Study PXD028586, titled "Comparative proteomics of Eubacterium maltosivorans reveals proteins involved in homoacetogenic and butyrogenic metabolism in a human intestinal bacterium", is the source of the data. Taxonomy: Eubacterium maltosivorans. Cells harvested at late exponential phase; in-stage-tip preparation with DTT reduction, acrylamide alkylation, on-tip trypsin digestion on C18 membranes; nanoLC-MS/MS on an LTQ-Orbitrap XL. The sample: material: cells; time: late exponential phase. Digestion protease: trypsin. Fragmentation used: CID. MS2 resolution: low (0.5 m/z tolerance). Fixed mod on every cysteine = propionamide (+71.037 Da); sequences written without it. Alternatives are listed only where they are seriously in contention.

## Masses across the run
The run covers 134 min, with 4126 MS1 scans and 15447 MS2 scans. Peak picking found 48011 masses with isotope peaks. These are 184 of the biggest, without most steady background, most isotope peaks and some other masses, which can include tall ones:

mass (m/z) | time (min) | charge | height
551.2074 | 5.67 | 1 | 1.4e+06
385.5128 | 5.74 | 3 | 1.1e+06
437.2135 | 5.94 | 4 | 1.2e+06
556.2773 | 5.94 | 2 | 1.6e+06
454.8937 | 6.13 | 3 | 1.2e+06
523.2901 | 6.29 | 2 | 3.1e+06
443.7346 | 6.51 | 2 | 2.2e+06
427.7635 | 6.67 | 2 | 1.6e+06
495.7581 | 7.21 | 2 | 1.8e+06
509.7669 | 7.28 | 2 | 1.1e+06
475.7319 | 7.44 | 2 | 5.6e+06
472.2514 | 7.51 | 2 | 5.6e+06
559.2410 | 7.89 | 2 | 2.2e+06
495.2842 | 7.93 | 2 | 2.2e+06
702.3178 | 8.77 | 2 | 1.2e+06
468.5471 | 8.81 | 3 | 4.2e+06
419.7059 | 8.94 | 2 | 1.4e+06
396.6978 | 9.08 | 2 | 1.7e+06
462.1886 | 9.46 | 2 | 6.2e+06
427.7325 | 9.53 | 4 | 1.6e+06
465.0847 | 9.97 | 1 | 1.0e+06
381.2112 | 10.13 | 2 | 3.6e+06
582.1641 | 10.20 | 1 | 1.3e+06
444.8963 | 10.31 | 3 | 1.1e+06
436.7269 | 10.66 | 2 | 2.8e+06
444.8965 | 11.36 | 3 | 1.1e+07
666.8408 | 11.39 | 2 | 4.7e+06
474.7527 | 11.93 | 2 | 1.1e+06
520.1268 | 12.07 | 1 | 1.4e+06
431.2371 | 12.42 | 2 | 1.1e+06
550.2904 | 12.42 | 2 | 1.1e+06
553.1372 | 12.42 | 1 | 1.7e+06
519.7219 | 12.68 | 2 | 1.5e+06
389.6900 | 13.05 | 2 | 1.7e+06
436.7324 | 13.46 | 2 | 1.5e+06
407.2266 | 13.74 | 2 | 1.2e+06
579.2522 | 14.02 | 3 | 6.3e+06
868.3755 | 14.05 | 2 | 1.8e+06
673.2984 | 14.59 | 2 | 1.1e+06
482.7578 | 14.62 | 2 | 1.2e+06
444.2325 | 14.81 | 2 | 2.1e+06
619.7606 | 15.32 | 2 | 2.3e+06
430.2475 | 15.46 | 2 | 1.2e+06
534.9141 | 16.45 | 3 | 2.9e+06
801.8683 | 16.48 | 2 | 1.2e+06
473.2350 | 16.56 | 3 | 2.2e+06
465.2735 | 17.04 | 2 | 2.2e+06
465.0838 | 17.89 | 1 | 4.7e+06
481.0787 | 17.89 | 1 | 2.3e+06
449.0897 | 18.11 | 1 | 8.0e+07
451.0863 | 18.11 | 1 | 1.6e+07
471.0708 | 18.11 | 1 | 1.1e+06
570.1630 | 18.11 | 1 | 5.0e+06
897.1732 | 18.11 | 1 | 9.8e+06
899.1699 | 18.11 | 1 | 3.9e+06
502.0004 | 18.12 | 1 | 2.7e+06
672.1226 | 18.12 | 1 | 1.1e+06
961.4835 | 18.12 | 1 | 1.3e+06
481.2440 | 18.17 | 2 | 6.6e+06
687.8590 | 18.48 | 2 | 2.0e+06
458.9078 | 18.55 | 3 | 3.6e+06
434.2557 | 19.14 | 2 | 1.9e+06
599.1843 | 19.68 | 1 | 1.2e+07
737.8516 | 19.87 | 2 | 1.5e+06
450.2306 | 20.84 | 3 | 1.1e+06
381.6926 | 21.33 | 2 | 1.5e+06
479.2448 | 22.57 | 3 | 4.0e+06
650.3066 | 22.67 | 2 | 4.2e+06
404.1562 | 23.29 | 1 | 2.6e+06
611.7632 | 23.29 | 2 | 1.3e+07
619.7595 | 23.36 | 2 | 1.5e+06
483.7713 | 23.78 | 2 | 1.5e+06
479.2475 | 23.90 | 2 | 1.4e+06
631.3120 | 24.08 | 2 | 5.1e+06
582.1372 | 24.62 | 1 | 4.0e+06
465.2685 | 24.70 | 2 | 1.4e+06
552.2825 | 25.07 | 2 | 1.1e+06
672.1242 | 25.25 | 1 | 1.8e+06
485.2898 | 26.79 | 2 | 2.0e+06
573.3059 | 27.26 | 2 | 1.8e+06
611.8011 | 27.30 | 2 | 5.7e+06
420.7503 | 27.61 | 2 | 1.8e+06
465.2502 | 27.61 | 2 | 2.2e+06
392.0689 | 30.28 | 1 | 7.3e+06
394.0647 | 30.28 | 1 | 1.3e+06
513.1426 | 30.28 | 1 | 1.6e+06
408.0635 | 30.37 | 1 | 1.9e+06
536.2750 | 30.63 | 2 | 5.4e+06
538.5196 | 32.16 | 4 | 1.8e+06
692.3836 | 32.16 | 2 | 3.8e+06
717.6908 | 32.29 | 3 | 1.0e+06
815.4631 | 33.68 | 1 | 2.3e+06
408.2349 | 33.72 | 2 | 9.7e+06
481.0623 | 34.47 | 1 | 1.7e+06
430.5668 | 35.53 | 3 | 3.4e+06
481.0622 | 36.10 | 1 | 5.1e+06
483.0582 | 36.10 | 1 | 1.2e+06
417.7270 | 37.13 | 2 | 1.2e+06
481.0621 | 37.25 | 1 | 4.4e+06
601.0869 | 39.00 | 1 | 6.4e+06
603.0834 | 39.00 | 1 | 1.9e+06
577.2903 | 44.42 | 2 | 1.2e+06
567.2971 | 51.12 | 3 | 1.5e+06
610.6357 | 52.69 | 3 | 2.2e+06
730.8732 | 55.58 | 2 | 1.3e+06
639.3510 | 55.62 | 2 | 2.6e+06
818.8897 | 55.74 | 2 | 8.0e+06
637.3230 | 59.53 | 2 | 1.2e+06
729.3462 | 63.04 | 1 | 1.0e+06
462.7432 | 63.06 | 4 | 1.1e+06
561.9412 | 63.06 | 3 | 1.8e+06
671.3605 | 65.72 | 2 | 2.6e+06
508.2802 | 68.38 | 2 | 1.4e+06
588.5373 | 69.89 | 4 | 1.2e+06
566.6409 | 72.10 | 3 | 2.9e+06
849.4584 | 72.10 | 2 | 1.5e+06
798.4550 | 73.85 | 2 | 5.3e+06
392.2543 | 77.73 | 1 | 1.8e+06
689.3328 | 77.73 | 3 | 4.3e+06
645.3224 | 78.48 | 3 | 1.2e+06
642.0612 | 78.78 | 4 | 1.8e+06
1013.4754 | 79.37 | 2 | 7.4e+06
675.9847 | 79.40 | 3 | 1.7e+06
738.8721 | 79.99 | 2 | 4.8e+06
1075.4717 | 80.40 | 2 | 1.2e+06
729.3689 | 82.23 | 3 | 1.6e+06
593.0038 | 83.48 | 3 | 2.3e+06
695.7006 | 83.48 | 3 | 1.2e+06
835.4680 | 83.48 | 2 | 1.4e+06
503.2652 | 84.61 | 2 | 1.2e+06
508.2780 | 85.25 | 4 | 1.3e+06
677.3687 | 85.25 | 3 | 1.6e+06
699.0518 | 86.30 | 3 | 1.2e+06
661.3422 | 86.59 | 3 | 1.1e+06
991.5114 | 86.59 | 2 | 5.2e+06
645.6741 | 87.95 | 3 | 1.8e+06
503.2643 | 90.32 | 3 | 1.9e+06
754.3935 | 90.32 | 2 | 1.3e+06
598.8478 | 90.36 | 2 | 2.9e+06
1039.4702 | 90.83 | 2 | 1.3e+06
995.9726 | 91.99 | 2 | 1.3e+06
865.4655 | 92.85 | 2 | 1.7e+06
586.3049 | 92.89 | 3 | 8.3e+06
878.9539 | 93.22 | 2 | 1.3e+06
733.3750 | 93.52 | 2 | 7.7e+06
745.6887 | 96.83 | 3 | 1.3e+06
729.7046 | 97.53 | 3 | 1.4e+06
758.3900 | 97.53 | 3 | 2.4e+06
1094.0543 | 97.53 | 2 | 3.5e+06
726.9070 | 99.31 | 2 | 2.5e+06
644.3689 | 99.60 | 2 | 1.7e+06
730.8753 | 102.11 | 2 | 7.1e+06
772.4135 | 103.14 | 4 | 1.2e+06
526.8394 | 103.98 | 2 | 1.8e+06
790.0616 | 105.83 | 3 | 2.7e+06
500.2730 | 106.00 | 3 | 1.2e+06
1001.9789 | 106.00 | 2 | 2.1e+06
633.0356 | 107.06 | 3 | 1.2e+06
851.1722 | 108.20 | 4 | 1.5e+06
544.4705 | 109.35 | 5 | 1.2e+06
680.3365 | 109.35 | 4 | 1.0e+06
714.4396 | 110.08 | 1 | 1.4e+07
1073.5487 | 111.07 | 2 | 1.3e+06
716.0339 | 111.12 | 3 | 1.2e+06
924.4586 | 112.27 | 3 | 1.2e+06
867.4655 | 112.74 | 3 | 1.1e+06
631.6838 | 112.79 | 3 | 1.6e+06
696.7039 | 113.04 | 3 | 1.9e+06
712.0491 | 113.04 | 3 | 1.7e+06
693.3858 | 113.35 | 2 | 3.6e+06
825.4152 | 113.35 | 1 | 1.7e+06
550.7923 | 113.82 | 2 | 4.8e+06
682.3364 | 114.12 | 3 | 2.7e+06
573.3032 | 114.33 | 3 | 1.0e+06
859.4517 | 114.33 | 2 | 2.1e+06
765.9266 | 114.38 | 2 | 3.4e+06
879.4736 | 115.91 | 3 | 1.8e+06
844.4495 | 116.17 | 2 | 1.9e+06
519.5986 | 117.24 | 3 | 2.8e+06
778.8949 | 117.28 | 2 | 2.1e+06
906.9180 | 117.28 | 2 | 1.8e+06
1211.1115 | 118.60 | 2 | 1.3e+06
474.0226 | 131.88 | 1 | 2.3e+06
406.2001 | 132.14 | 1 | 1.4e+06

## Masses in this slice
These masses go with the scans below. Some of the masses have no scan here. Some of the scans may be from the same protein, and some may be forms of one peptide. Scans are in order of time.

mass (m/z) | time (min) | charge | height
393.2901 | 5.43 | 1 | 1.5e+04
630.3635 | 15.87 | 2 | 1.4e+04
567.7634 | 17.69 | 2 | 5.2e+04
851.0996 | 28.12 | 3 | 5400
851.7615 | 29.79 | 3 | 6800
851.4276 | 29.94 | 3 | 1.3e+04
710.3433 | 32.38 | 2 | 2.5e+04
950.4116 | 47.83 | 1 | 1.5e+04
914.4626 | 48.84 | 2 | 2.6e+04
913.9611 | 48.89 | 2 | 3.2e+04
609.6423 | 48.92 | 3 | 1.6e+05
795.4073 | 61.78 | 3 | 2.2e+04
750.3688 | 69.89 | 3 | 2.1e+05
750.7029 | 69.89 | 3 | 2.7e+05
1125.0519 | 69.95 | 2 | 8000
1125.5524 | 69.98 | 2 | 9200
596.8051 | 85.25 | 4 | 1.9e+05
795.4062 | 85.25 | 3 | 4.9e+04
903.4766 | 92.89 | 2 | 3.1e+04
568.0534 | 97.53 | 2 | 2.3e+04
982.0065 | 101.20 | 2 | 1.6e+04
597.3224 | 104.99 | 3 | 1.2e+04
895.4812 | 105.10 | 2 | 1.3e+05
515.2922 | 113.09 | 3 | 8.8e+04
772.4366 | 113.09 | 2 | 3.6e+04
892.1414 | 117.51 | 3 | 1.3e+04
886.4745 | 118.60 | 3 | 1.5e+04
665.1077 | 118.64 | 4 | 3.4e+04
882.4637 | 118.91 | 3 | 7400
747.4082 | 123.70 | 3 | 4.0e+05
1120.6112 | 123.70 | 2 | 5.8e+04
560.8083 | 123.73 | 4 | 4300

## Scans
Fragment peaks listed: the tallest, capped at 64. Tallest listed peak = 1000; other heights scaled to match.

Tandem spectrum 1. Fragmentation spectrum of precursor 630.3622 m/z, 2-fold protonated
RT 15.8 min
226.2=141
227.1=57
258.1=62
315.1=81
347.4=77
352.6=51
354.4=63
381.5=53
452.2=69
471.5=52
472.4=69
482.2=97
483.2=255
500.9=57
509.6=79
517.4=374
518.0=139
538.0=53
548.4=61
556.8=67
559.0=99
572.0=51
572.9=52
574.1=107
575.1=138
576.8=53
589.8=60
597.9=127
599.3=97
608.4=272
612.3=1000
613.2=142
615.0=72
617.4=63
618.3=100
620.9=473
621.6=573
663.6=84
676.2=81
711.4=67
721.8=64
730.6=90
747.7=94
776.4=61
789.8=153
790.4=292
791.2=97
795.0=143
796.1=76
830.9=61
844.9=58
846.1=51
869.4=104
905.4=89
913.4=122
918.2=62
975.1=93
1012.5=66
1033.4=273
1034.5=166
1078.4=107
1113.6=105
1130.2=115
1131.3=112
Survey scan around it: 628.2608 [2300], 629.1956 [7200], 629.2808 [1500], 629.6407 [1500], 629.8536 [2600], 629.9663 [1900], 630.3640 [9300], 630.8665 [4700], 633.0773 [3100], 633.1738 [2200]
Peptide call: IIDKNTVEVTK
Chance of being right: 0.99
Alternative assignments: -
Fragment assignments: prec-H2O 2+ (621.6) | y9 2+ (517.4) | y7 (790.4) | y9 (1033.4) | y9 isotope (1034.5) | y5 (575.1) | b8 (913.4) | y10 2+ (574.1) | b10 (1113.6) | y6 (676.2) | y3 (347.4) | b4-H2O (452.2) | b9 (1012.5)

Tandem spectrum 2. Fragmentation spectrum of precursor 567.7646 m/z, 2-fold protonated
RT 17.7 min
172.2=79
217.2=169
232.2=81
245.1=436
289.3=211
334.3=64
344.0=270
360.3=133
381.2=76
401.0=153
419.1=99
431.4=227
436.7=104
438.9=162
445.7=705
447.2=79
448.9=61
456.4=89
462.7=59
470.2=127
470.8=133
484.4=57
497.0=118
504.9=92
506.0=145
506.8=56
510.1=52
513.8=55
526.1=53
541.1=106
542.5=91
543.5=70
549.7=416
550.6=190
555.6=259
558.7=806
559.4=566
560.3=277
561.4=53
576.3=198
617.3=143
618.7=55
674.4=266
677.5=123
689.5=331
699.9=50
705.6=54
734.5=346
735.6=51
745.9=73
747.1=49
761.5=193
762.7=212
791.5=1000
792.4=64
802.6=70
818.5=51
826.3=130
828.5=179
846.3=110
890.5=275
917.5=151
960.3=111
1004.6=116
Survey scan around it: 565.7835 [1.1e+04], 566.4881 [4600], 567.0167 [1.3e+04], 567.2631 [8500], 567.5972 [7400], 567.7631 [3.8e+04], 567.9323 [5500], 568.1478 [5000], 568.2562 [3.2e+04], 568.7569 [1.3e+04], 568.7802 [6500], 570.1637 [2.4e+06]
Peptide call: DEVGGTCLNR
Chance of being right: 0.99
Alternative assignments: -
Fragment assignments: y7 (791.5) | prec-H2O 2+ (558.7) | y8 2+ (445.7) | b2 (245.1) | y6 (734.5) | y8 (890.5) | b3 (344.0) | y2 (289.3) | y4 (576.3) | b8-H2O (828.5) | a2 (217.2) | b4 (401.0) | y5 (677.5) | b8 (846.3) | y7 isotope (792.4) | a8 (818.5) | y6 isotope (735.6)

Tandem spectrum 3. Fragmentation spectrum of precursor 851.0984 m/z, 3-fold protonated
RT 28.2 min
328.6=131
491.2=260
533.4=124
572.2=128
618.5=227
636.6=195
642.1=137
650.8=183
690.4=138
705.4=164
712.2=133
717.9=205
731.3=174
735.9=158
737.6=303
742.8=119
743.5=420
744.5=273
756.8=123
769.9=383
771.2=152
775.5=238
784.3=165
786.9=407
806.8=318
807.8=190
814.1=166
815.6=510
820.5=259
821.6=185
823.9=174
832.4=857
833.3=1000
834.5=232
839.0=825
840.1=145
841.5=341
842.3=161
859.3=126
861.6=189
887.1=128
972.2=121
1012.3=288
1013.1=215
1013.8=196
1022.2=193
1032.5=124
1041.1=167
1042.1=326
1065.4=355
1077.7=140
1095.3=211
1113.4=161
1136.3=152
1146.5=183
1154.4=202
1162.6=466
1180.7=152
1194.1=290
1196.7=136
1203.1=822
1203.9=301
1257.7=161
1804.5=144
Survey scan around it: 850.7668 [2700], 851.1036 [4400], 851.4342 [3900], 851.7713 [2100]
Peptide call: IIDKNTVEVTKEDGSTETVETDK
Chance of being right: 0.65
Alternative assignments: -
Fragment assignments: b22 2+ (1203.1) | b15 2+ (815.6) | b13 2+ (743.5) | y20 3+ (737.6) | b22-H2O 2+ (1194.1) | b20 2+ (1095.3) | b7 (784.3) | y19-H2O 2+ (1032.5) | b18-H2O 2+ (972.2)

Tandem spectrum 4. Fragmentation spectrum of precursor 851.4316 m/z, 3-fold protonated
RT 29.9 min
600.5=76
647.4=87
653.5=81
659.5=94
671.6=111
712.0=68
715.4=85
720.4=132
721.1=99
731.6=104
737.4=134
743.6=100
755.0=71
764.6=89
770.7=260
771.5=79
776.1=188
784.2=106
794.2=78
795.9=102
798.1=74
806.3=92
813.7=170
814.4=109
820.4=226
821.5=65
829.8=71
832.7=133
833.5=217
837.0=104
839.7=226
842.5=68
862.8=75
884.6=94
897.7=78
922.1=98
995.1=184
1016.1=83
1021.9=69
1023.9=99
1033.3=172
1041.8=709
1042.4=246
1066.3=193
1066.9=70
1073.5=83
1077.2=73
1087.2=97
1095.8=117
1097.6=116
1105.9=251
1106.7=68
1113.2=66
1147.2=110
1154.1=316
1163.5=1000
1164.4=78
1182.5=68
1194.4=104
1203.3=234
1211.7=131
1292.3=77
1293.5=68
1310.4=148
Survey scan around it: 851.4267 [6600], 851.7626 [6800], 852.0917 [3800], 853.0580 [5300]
Peptide call: IIDKNTVEVTKEDGSTETVETDK as its M+1 isotope
Chance of being right: 0.90
Alternative assignments: IIDKN[+0.9840]TVEVTKEDGSTETVETDK 0.10
A deamidated peptide is hard to tell from a heavier isotope of the unmodified one.
Fragment assignments (best match): y21 2+ (1163.5) | y19 2+ (1041.8) | y21-H2O 2+ (1154.1) | y14 2+ (770.7) | y20 2+ (1105.9) | b22 2+ (1203.3) | y10 (1066.3) | y22 3+ (813.7) | y12 (1310.4) | b13 2+ (743.6) | y16 2+ (884.6) | y12-NH3 (1293.5)

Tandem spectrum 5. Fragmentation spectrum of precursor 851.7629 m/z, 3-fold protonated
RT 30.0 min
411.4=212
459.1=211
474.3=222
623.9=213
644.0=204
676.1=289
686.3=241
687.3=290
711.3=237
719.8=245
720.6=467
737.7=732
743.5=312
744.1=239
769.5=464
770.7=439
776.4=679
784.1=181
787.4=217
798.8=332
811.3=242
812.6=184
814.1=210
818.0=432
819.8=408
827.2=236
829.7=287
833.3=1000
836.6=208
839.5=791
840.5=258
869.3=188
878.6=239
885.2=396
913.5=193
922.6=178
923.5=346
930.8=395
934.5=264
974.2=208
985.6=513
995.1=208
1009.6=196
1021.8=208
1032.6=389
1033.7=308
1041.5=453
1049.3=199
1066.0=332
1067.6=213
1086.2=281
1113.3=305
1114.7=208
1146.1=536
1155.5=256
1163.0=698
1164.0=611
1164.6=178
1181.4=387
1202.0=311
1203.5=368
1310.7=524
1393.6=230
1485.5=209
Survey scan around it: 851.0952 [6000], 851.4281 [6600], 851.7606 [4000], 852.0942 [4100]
Peptide call: IIDKNTVEVTKEDGSTETVETDK as its M+2 isotope
Chance of being right: 0.98
Alternative assignments: -
Fragment assignments: y21 2+ (1163.0) | b21 2+ (1146.1) | y19 2+ (1041.5) | y15 2+ (819.8) | b17 2+ (930.8) | y11 (1181.4) | b22 2+ (1203.5) | b13 2+ (743.5) | b19 3+ (687.3) | b20-H2O 2+ (1086.2) | y13 2+ (719.8) | b12 2+ (686.3) | y7 2+ (411.4) | b13 (1485.5) | y10-NH3 (1049.3) | y9 (1009.6) | b8 (913.5) | y8 (922.6)

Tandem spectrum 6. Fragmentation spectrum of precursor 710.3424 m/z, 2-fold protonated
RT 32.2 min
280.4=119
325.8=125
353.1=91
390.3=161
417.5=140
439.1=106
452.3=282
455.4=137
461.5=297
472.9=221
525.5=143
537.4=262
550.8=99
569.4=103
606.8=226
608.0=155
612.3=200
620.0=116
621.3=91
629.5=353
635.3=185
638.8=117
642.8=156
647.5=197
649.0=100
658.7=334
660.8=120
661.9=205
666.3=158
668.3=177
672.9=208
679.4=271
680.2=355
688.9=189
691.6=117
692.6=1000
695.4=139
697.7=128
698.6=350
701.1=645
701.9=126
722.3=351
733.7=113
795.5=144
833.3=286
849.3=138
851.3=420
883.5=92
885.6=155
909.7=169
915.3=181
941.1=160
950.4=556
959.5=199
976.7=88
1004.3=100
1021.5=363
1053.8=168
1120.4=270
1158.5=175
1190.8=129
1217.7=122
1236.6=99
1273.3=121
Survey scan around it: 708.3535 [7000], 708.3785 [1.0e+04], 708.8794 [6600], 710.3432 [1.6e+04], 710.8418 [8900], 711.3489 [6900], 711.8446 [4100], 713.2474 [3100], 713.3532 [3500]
Peptide call: EGIVAVENAM[+15.9949]GADK
Chance of being right: 0.99
Alternative assignments: -
Fragment assignments: prec-H2O 2+ (701.1) | y9 (950.4) | y8 (851.3) | y10 (1021.5) | y7 (722.3) | b7 (698.6) | y8-H2O (833.3) | b5-H2O (452.3) | y11 (1120.4) | y5 (537.4) | b12 (1158.5) | y4 (390.3) | b6 (569.4) | b9 (883.5)

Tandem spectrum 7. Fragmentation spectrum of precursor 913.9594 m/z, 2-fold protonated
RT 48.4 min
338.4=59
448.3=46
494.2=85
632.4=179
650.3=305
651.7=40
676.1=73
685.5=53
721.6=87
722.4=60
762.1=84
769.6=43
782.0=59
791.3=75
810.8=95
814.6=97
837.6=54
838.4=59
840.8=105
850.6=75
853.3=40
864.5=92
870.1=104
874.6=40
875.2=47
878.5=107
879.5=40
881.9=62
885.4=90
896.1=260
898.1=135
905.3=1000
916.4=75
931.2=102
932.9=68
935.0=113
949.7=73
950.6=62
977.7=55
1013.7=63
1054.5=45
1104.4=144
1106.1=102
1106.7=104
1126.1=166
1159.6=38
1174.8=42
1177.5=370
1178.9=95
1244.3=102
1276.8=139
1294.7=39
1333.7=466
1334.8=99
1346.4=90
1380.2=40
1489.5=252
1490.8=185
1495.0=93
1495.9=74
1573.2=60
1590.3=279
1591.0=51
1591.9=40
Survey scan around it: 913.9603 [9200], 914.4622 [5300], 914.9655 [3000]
Peptide call: VHTGVGVAEVEVSDDSVK
Chance of being right: 0.99
Alternative assignments: -
Fragment assignments: prec-H2O 2+ (905.3) | y13 (1333.7) | y11 (1177.5) | y6 or b7 (650.3) | y15 (1489.5) | b7-H2O (632.4) | y12 (1276.8) | y8 (878.5) | b17 2+ (840.8) | y10 (1106.7) | y13 isotope (1334.8) | y17 2+ (864.5) | b8 (721.6) | b5 (494.2) | b9 (850.6) | y4 (448.3) | y8 isotope (879.5)

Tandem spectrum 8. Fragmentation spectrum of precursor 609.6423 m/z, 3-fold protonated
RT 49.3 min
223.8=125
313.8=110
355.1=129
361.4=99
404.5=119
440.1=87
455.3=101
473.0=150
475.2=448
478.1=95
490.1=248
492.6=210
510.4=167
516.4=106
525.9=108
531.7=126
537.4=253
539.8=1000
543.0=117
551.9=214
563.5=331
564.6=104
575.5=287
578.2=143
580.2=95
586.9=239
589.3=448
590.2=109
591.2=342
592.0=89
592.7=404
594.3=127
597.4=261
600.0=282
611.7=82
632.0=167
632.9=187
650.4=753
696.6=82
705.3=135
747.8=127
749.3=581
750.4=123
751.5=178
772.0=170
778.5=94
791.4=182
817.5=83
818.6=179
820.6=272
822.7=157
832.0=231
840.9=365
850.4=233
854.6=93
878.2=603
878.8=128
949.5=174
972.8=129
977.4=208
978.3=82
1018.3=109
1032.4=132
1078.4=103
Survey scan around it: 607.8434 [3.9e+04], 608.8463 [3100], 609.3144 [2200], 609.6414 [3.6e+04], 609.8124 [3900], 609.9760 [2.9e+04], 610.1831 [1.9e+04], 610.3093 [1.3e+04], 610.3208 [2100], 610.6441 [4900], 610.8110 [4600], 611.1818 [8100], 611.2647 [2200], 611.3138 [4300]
The same neutral mass as scan 7, in a different charge state. Recurring here: that scan's b9, b17 2+ and y8.
Peptide call: VHTGVGVAEVEVSDDSVK
Chance of being right: 0.99
Alternative assignments: -
Fragment assignments: b11 2+ (539.8) | y6 or b7 (650.4) | y8 (878.2) | y7 (749.3) | y11 2+ or b12 2+ (589.3) | b10 2+ (475.2) | b17 2+ (840.9) | y5 (563.5) | b9 (850.4) | y9 (977.4) | b13 2+ (632.9) | b16 2+ (791.4) | b10 (949.5) | b15 2+ (747.8) | y7 isotope (750.4) | y5 isotope (564.6) | b11 (1078.4) | b8 2+ (361.4) | y9 isotope (978.3)

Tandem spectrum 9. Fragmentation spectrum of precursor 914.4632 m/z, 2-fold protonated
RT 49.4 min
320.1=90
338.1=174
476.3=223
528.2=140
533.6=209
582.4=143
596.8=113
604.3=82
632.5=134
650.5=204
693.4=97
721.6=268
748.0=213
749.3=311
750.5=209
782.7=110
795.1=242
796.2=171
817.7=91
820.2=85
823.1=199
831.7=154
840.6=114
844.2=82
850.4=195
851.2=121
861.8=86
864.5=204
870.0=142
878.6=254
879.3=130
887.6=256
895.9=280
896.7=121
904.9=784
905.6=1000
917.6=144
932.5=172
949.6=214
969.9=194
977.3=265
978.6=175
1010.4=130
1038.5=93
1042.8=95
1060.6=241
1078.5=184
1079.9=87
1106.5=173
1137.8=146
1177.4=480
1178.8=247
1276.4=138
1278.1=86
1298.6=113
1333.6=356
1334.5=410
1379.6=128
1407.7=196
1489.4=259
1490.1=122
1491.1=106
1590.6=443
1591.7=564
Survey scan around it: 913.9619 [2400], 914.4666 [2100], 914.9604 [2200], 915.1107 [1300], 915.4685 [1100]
Peptide call: VHTGVGVAEVEVSDDSVK as its M+1 isotope
Chance of being right: 0.99
Alternative assignments: -
Fragment assignments: prec-H2O 2+ (904.9) | y11 (1177.4) | y16 (1590.6) | y13 (1333.6) | y7 (749.3) | b8 (721.6) | y9 (977.3) | y8 (878.6) | b5-H2O (476.3) | b10 (949.6) | b15 2+ (748.0) | b7 or y6 (650.5) | y17 2+ (864.5) | b9 (850.4) | b11 (1078.5) | b3 (338.1) | y10 (1106.5) | y12 (1276.4) | b14 (1379.6) | a8 (693.4) | b3-H2O (320.1)

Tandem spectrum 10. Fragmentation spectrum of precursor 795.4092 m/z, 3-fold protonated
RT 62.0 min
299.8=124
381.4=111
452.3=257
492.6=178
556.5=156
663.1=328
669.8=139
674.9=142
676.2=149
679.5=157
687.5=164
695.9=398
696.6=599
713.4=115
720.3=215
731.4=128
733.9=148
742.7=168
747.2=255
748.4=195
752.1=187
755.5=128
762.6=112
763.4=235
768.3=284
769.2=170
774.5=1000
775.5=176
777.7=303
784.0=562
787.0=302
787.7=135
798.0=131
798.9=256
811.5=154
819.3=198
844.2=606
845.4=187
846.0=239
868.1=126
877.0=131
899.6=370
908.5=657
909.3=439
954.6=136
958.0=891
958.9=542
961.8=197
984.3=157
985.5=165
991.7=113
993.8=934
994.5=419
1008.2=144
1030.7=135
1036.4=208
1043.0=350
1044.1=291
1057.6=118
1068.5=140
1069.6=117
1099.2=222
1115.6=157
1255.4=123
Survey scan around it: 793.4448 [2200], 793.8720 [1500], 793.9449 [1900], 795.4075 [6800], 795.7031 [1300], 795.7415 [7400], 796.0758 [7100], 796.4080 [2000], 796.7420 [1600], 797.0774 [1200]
Peptide call: EGIVAVENAM[+15.9949]GADKHVAYAAVPR
Chance of being right: 0.99
Alternative assignments: -
Fragment assignments: y19 2+ (993.8) | y18 2+ (958.0) | y17 2+ (908.5) | y16 2+ (844.2) | y20 3+ (695.9) | y20 2+ (1043.0) | y15 2+ (787.0) | b5-H2O or y13 3+ (452.3) | b17-H2O 2+ (846.0) | b16 2+ (819.3) | y9 2+ (492.6) | y10 2+ (556.5) | b10 (1030.7)

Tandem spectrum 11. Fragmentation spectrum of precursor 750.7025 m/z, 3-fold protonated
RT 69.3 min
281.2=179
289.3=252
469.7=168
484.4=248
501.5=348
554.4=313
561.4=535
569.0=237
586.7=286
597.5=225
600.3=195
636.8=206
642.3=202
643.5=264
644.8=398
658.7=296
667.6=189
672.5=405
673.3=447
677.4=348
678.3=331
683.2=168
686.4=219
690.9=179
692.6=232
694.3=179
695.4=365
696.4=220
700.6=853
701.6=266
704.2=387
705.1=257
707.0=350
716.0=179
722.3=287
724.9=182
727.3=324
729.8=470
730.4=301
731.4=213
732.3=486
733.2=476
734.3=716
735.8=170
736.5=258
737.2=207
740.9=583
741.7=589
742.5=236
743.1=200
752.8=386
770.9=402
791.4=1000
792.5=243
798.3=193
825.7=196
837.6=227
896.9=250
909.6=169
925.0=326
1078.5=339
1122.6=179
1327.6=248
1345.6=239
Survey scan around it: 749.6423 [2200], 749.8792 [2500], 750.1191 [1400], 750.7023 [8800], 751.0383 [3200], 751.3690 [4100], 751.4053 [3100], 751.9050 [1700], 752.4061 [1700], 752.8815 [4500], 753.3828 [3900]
Peptide call: LGAEVTCIEKDEVGGTCLNR as its M+1 isotope
Chance of being right: 0.90
Alternative assignments: -
Fragment assignments: y7 (791.4) | y6 (734.3) | b13 2+ (729.8) | y13 2+ (752.8) | y5 (677.4) | b7-H2O (727.3) | y2 (289.3) | y7 isotope (792.5) | b16 2+ (837.6)

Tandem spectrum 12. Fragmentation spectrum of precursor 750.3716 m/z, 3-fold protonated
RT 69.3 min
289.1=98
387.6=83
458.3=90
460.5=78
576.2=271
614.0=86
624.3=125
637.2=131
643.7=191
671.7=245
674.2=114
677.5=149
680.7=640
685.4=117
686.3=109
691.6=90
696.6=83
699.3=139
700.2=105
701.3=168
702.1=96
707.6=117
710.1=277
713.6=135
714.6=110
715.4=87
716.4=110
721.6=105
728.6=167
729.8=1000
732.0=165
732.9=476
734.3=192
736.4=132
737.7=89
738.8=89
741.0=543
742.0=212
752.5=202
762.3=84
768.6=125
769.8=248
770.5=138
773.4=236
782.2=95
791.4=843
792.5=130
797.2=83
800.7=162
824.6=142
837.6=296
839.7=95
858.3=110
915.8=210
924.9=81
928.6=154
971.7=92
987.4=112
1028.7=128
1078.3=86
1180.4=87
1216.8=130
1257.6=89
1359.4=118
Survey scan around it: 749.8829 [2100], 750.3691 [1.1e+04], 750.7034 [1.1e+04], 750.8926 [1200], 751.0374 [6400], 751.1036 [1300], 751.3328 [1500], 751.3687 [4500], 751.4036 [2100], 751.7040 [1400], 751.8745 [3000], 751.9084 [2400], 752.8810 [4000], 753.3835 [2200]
Relative to scan 2, the neutral mass is about 1114.58 Da heavier. Shared peaks include that scan's y2, y4, y5, y6 and y7.
Peptide call: LGAEVTCIEKDEVGGTCLNR
Chance of being right: 0.99
Alternative assignments: -
Fragment assignments: b13 2+ (729.8) | y7 (791.4) | b12 2+ (680.7) | b16 2+ (837.6) | y4 (576.2) | y7-H2O (773.4) | y6 (734.3) | y5 (677.5) | y7 isotope (792.5) | b9 (987.4) | b8 (858.3) | y6-H2O (716.4) | y2 (289.1) | y12 2+ (696.6)

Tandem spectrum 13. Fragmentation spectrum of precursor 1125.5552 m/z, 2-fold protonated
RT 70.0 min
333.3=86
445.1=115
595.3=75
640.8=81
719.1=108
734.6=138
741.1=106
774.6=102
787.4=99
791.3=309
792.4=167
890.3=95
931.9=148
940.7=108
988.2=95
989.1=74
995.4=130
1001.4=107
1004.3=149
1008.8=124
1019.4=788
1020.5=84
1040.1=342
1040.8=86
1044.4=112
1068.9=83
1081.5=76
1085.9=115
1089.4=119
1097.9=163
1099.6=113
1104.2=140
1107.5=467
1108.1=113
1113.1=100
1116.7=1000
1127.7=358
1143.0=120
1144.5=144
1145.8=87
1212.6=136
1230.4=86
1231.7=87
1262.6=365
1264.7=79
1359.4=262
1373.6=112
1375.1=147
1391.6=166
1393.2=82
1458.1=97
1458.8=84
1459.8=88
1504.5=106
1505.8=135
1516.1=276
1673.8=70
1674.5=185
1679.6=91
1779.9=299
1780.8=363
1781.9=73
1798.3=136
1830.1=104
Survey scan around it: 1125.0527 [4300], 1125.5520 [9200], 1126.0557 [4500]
Peptide call: LGAEVTCIEKDEVGGTCLNR as its M+1 isotope
Chance of being right: 0.99
Alternative assignments: -
Fragment assignments: y9 (1019.4) | y11 (1262.6) | y15 isotope (1780.8) | y18 2+ (1040.1) | y7 (791.3) | y15 (1779.9) | y7 isotope (792.4) | y12 (1391.6) | b11-H2O (1212.6) | y12-H2O (1373.6) | y9-H2O (1001.4) | y13 (1504.5) | y8 (890.3) | b13 isotope (1459.8) | b11 (1230.4) | y9 isotope (1020.5) | b13 (1458.8) | b16 (1673.8)

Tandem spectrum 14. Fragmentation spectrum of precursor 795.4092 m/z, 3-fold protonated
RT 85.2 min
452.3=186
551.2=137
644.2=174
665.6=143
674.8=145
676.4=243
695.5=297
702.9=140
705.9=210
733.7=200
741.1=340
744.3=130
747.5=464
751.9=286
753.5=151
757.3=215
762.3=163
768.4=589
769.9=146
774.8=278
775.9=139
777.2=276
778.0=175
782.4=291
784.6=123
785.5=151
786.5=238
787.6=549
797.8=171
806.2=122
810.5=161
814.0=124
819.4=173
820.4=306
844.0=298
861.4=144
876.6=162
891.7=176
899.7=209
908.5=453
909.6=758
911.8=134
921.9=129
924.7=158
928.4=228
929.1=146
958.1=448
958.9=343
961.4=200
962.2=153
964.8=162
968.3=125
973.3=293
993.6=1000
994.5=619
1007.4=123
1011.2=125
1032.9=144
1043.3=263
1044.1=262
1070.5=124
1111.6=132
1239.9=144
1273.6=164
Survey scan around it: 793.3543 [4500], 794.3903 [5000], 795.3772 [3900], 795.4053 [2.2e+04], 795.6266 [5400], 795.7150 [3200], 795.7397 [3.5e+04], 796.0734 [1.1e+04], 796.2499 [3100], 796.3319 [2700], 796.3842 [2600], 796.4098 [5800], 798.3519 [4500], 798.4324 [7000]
Same precursor as scan 10, but 23 min later. Shared peaks include that scan's b16 2+, y16 2+, y17 2+, y18 2+, y19 2+ and y20 2+.
Peptide call: EGIVAVENAM[+15.9949]GADKHVAYAAVPR
Chance of being right: 0.99
Alternative assignments: -
Fragment assignments: y19 2+ (993.6) | y7 (747.5) | y17 2+ (908.5) | y18 2+ (958.1) | y16 2+ (844.0) | y20 2+ (1043.3) | y6 (676.4) | b5-H2O or y13 3+ (452.3) | b16 2+ (819.4) | b13 (1273.6) | b15 2+ (769.9) | y10 (1111.6)

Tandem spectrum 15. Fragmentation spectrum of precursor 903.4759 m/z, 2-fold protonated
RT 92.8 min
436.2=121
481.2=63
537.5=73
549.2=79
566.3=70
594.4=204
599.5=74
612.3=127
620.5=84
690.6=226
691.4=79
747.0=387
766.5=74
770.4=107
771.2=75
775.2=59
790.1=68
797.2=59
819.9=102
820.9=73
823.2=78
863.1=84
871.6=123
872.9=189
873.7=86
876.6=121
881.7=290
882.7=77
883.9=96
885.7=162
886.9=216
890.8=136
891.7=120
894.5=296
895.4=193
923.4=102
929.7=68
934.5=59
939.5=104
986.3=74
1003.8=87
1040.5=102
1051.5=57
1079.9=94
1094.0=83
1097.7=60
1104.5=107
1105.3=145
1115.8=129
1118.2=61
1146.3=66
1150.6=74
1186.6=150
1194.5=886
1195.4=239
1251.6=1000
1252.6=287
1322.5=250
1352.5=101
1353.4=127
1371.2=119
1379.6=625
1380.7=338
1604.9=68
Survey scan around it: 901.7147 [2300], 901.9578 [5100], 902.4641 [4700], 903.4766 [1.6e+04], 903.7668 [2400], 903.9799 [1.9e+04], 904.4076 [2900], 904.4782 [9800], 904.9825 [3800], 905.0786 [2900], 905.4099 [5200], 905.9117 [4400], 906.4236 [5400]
Peptide call: ITVIGAGPGGYEAAIM[+15.9949]AAK
Chance of being right: 0.99
Alternative assignments: -
Fragment assignments: y13 (1251.6) | y12 (1194.5) | y15 (1379.6) | y16 2+ (747.0) | y15 isotope (1380.7) | prec-H2O 2+ (894.5) | y13 isotope (1252.6) | y14 (1322.5) | y12 isotope (1195.4) | y15 2+ (690.6) | b7-H2O (594.4) | b13 (1186.6) | b7 (612.3) | y4 (436.2) | y10 (1040.5) | y6 (620.5) | y5 (549.2) | b10 (823.2) | b9 (766.5) | b11 (986.3) | b6-H2O (537.5)

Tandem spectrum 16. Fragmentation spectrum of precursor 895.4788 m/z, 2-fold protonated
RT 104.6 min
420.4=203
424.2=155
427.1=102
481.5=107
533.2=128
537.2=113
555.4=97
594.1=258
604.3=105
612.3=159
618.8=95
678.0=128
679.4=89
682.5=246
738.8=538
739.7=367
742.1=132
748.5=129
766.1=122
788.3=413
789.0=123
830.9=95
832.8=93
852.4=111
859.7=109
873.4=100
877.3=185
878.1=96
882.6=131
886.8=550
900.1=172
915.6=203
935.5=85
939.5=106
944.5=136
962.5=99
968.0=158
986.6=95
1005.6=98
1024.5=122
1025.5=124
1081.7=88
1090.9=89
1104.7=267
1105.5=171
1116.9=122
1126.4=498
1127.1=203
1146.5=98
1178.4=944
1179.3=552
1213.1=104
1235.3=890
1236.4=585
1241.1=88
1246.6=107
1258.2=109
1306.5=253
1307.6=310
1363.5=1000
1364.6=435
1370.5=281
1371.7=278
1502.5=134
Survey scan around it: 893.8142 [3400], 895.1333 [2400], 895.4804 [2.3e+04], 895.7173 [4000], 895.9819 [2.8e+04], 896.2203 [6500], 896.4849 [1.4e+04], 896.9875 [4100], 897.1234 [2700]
Against scan 15, the neutral mass is about 15.99 Da lighter. Recurring here: that scan's b7 and b9. Moved by the same mass: that scan's y5 to 533.2, y6 to 604.3, y10 to 1024.5, y12 to 1178.4, y13 to 1235.3.
Peptide call: ITVIGAGPGGYEAAIMAAK
Chance of being right: 0.99
Alternative assignments: -
Fragment assignments: y15 (1363.5) | y12 (1178.4) | y13 (1235.3) | y13 isotope (1236.4) | y12 isotope (1179.3) | y16 2+ (738.8) | y15 isotope (1364.6) | y17 2+ (788.3) | b15 (1370.5) | b15 isotope (1371.7) | b7-H2O (594.1) | y14 (1306.5) | b7 (612.3) | y5 (533.2) | b9 (766.1) | y10 (1024.5) | b6-H2O (537.2) | y6 (604.3) | b4 (427.1) | b6 (555.4)

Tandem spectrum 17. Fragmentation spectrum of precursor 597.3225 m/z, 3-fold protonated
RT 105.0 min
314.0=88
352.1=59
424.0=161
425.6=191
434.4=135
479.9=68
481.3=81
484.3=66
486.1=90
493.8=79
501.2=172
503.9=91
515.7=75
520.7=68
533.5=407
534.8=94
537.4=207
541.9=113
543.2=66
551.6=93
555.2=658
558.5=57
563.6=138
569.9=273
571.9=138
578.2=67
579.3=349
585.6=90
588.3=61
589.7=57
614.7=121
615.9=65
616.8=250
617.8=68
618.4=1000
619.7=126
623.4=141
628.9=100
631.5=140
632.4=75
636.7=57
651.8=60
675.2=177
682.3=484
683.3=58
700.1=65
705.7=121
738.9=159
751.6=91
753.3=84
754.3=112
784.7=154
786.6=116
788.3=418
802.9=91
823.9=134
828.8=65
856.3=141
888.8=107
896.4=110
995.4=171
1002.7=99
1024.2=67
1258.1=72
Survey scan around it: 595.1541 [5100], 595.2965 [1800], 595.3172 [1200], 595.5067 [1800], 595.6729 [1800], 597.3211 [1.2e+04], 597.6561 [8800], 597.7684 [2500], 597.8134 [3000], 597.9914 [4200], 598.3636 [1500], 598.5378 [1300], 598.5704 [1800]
Same neutral mass as scan 16, at another charge and at about the same time. The peaks in common include scan 16's b6, y5, y16 2+ and y17 2+.
Peptide call: ITVIGAGPGGYEAAIMAAK
Chance of being right: 0.99
Alternative assignments: -
Fragment assignments: y13 2+ (618.4) | b6 (555.2) | y15 2+ (682.3) | y17 2+ (788.3) | y5 (533.5) | b6-H2O (537.4) | y7 (675.2) | y16 2+ (738.9) | y10-H2O 2+ (503.9) | b16 2+ (751.6) | b11 2+ (493.8) | b12 2+ (558.5) | y12 2+ (589.7)

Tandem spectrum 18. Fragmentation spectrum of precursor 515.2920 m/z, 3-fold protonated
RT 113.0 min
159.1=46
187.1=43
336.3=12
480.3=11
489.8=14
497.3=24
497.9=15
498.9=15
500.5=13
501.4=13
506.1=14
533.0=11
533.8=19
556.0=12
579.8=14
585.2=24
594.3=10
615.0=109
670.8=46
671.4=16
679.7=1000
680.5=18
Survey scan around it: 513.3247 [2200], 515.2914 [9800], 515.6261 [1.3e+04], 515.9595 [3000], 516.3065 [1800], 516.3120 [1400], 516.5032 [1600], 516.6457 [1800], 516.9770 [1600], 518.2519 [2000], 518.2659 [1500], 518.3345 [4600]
Peptide call: SVEAEIMLVAIGRR
Chance of being right: 0.90
Alternative assignments: -
Fragment assignments: y12 2+ (679.7) | y11 2+ (615.0) | a2 (159.1) | b2 (187.1)

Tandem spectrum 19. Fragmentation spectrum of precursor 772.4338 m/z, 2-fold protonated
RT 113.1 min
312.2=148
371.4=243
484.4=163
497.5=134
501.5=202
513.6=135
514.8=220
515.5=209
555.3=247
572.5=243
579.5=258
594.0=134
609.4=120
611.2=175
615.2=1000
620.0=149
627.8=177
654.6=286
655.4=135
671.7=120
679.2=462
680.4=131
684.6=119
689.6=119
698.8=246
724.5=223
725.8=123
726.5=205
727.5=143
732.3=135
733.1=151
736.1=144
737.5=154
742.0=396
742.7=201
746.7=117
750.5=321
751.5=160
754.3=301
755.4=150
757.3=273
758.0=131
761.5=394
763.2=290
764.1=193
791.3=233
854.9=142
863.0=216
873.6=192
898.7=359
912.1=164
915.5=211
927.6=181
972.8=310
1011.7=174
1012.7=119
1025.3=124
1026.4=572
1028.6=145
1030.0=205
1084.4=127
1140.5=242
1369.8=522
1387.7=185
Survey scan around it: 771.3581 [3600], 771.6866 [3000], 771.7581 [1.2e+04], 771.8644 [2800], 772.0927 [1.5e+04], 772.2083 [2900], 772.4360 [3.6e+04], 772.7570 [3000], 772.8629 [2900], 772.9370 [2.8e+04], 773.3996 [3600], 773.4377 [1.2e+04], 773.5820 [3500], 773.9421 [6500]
Peptide call: SVEAEIMLVAIGRR
Chance of being right: 0.99
Alternative assignments: -
Fragment assignments: y11 2+ (615.2) | b13 (1369.8) | b9 (972.8) | y6-NH3 (654.6) | y10 2+ (579.5) | y3-NH3 (371.4) | y5 (572.5) | y8 (915.5) | y4 (501.5) | b8 (873.6) | y9-NH3 (1011.7) | y4-NH3 (484.4) | y9 (1028.6) | y6-NH3 isotope (655.4) | y6 (671.7) | y9-NH3 isotope (1012.7)

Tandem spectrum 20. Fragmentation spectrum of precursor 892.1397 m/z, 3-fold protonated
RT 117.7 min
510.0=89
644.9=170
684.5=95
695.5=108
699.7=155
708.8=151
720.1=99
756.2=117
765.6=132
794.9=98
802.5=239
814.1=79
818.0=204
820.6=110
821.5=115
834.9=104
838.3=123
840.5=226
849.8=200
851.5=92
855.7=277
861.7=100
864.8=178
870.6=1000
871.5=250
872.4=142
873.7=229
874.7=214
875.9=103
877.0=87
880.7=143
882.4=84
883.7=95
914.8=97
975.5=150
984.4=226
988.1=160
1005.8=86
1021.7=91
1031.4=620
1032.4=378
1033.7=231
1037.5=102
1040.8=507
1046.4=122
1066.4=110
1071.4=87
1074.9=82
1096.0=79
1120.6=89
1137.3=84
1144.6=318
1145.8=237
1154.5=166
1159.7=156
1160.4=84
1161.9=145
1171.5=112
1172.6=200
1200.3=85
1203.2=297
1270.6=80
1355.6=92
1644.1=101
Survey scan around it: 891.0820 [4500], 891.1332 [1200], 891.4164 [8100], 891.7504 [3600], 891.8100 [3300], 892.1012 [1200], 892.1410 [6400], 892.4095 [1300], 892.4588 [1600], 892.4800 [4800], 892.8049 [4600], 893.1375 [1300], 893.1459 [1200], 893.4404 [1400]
Peptide call: M[+15.9949]GTKVTIVEALEQILPNEDKDVSK as its M+1 isotope
Chance of being right: 0.98
Alternative assignments: -
Fragment assignments: b16 2+ (870.6) | y9 (1031.4) | b19-H2O 2+ (1040.8) | y9 isotope (1032.4) | y10 (1144.6) | y7-H2O (802.5) | y10 isotope (1145.8) | b12 2+ (644.9) | b11 (1159.7) | b9 (975.5) | b14 2+ (765.6) | b10 (1046.4) | b21 2+ (1171.5) | y7 (820.6) | b16-H2O 2+ (861.7) | y16 2+ (914.8) | y20 2+ (1120.6) | y19 2+ (1071.4) | b12-H2O (1270.6)

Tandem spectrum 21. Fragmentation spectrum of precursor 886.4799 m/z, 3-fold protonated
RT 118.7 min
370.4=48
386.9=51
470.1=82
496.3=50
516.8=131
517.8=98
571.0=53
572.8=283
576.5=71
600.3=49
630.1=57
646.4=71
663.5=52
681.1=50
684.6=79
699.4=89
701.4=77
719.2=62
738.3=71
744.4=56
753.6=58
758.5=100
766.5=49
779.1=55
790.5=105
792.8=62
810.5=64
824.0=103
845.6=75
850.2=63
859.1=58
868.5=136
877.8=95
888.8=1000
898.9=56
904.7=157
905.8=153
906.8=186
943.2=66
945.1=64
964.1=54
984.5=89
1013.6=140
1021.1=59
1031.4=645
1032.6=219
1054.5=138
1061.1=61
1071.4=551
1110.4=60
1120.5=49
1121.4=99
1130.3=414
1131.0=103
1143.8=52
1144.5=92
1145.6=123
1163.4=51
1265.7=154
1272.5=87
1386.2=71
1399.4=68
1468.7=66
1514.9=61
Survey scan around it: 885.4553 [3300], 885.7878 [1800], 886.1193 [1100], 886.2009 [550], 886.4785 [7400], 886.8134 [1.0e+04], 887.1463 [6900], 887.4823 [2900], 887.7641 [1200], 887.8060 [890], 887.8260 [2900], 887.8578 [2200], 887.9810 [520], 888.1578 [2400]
Peptide call: MGTKVTIVEALEQILPNEDKDVSK
Chance of being right: 0.90
Alternative assignments: -
Fragment assignments: y9 (1031.4) | y19 2+ (1071.4) | y10 2+ or b11 2+ (572.8) | y9 isotope (1032.6) | b10-NH3 or y9-H2O (1013.6) | y22 3+ (824.0) | y10 (1144.5) | b18 2+ (984.5) | b12 (1272.5) | y5 (576.5) | y15 2+ (850.2) | y13 (1514.9) | y17 2+ (964.1) | b21 2+ (1163.4) | y20 2+ (1120.5) | b6-H2O (600.3)

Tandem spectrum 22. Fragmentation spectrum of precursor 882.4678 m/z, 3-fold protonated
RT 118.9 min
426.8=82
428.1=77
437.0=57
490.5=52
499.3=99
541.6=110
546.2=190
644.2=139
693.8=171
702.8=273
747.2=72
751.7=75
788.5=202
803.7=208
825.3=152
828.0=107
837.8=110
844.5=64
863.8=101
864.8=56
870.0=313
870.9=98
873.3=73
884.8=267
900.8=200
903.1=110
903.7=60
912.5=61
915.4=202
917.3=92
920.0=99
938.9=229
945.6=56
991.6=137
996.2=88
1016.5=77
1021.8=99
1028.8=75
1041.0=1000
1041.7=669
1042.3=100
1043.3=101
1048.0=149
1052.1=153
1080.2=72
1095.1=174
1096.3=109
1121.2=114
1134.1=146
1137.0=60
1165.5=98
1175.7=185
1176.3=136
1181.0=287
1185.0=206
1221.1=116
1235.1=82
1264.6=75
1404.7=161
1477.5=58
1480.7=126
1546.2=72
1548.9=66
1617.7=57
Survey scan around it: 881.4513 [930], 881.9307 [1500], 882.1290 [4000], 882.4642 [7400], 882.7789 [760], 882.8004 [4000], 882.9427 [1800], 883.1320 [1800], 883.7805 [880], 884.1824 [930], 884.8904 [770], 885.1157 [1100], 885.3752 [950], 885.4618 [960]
Peptide call: M[+15.9949]ETSVPGVYAIGDIVATAQLAHVASK as its M+1 isotope
Chance of being right: 0.65
Alternative assignments: -
Fragment assignments: y21 2+ (1041.0) | y24 2+ (1185.0) | y16-H2O 2+ (788.5) | b5-H2O (546.2) | y24-H2O 2+ (1175.7) | y23 2+ (1134.1) | y15 (1480.7) | b22 2+ (1121.2) | b15 (1548.9)

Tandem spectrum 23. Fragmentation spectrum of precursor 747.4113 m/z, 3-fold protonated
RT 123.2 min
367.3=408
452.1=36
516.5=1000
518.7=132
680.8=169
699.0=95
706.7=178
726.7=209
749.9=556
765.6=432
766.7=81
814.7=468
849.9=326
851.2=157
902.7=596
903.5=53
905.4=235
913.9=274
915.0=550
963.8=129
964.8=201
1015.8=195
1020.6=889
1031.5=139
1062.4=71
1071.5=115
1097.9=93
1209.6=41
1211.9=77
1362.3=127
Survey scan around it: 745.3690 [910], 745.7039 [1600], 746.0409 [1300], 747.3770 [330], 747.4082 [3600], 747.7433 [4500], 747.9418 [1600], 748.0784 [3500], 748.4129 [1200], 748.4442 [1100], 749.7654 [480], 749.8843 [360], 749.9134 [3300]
Compared with scan 21, the neutral mass is about 417.21 Da lighter. Shared peaks include that scan's y9, y15 2+, y17 2+ and y19 2+.
Peptide call: VTIVEALEQILPNEDKDVSK
Chance of being right: 0.90
Alternative assignments: -
Fragment assignments: y9 2+ (516.5) | y18 2+ (1020.6) | y14 2+ (814.7) | y15 2+ (849.9) | y16-H2O 2+ (905.4) | y18 3+ (680.8) | y9 (1031.5) | y17 2+ (963.8) | y19 2+ (1071.5) | b11 (1209.6)

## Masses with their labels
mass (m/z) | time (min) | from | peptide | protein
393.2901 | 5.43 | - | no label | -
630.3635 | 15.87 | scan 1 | IIDKNTVEVTK | lpdA
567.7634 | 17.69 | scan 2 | DEVGGTCLNR | lpdA
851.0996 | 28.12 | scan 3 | IIDKNTVEVTKEDGSTETVETDK (uncertain) | lpdA, if the peptide is right
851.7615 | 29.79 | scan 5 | IIDKNTVEVTKEDGSTETVETDK as its M+2 isotope | lpdA
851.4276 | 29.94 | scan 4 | IIDKNTVEVTKEDGSTETVETDK as its M+1 isotope | lpdA
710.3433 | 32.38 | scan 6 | EGIVAVENAM[+15.9949]GADK | lpdA
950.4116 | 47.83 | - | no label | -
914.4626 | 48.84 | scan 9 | VHTGVGVAEVEVSDDSVK as its M+1 isotope | lpdA
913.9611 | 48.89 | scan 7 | VHTGVGVAEVEVSDDSVK | lpdA
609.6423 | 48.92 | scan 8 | VHTGVGVAEVEVSDDSVK | lpdA
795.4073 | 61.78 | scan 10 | EGIVAVENAM[+15.9949]GADKHVAYAAVPR | lpdA
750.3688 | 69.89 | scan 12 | LGAEVTCIEKDEVGGTCLNR | lpdA
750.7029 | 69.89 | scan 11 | LGAEVTCIEKDEVGGTCLNR as its M+1 isotope | lpdA
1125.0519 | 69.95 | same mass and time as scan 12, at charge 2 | LGAEVTCIEKDEVGGTCLNR | lpdA
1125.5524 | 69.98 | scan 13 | LGAEVTCIEKDEVGGTCLNR as its M+1 isotope | lpdA
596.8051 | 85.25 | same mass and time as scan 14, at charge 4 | EGIVAVENAM[+15.9949]GADKHVAYAAVPR | lpdA
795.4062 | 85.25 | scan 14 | EGIVAVENAM[+15.9949]GADKHVAYAAVPR | lpdA
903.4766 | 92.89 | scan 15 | ITVIGAGPGGYEAAIM[+15.9949]AAK | lpdA
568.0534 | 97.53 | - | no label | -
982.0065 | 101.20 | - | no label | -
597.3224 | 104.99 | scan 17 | ITVIGAGPGGYEAAIMAAK | lpdA
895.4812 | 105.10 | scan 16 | ITVIGAGPGGYEAAIMAAK | lpdA
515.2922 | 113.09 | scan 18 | SVEAEIMLVAIGRR | lpdA
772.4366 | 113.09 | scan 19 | SVEAEIMLVAIGRR | lpdA
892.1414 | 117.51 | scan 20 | M[+15.9949]GTKVTIVEALEQILPNEDKDVSK as its M+1 isotope | lpdA
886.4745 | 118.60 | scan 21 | MGTKVTIVEALEQILPNEDKDVSK | lpdA
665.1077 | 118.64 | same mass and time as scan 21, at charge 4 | MGTKVTIVEALEQILPNEDKDVSK | lpdA
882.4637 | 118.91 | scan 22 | M[+15.9949]ETSVPGVYAIGDIVATAQLAHVASK as its M+1 isotope (uncertain) | lpdA, if the peptide is right
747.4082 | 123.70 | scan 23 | VTIVEALEQILPNEDKDVSK | lpdA
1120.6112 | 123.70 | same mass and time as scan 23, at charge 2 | VTIVEALEQILPNEDKDVSK | lpdA
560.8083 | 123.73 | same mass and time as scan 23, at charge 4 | VTIVEALEQILPNEDKDVSK | lpdA

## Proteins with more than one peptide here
- Scans 1, 2, 4, 5, 6, 7, 8, 9, 10, 11, 12, 13, 14, 15, 16, 17, 18, 19, 20, 21 and 23: 11 peptides of Dihydrolipoyl dehydrogenase (lpdA, A0A4P9CBA1). These scans cover residues 3-41, 113-135, 192-215, 228-245, 253-266 and 319-341 of its 457 residues. Scans 3 and 22 may belong here too.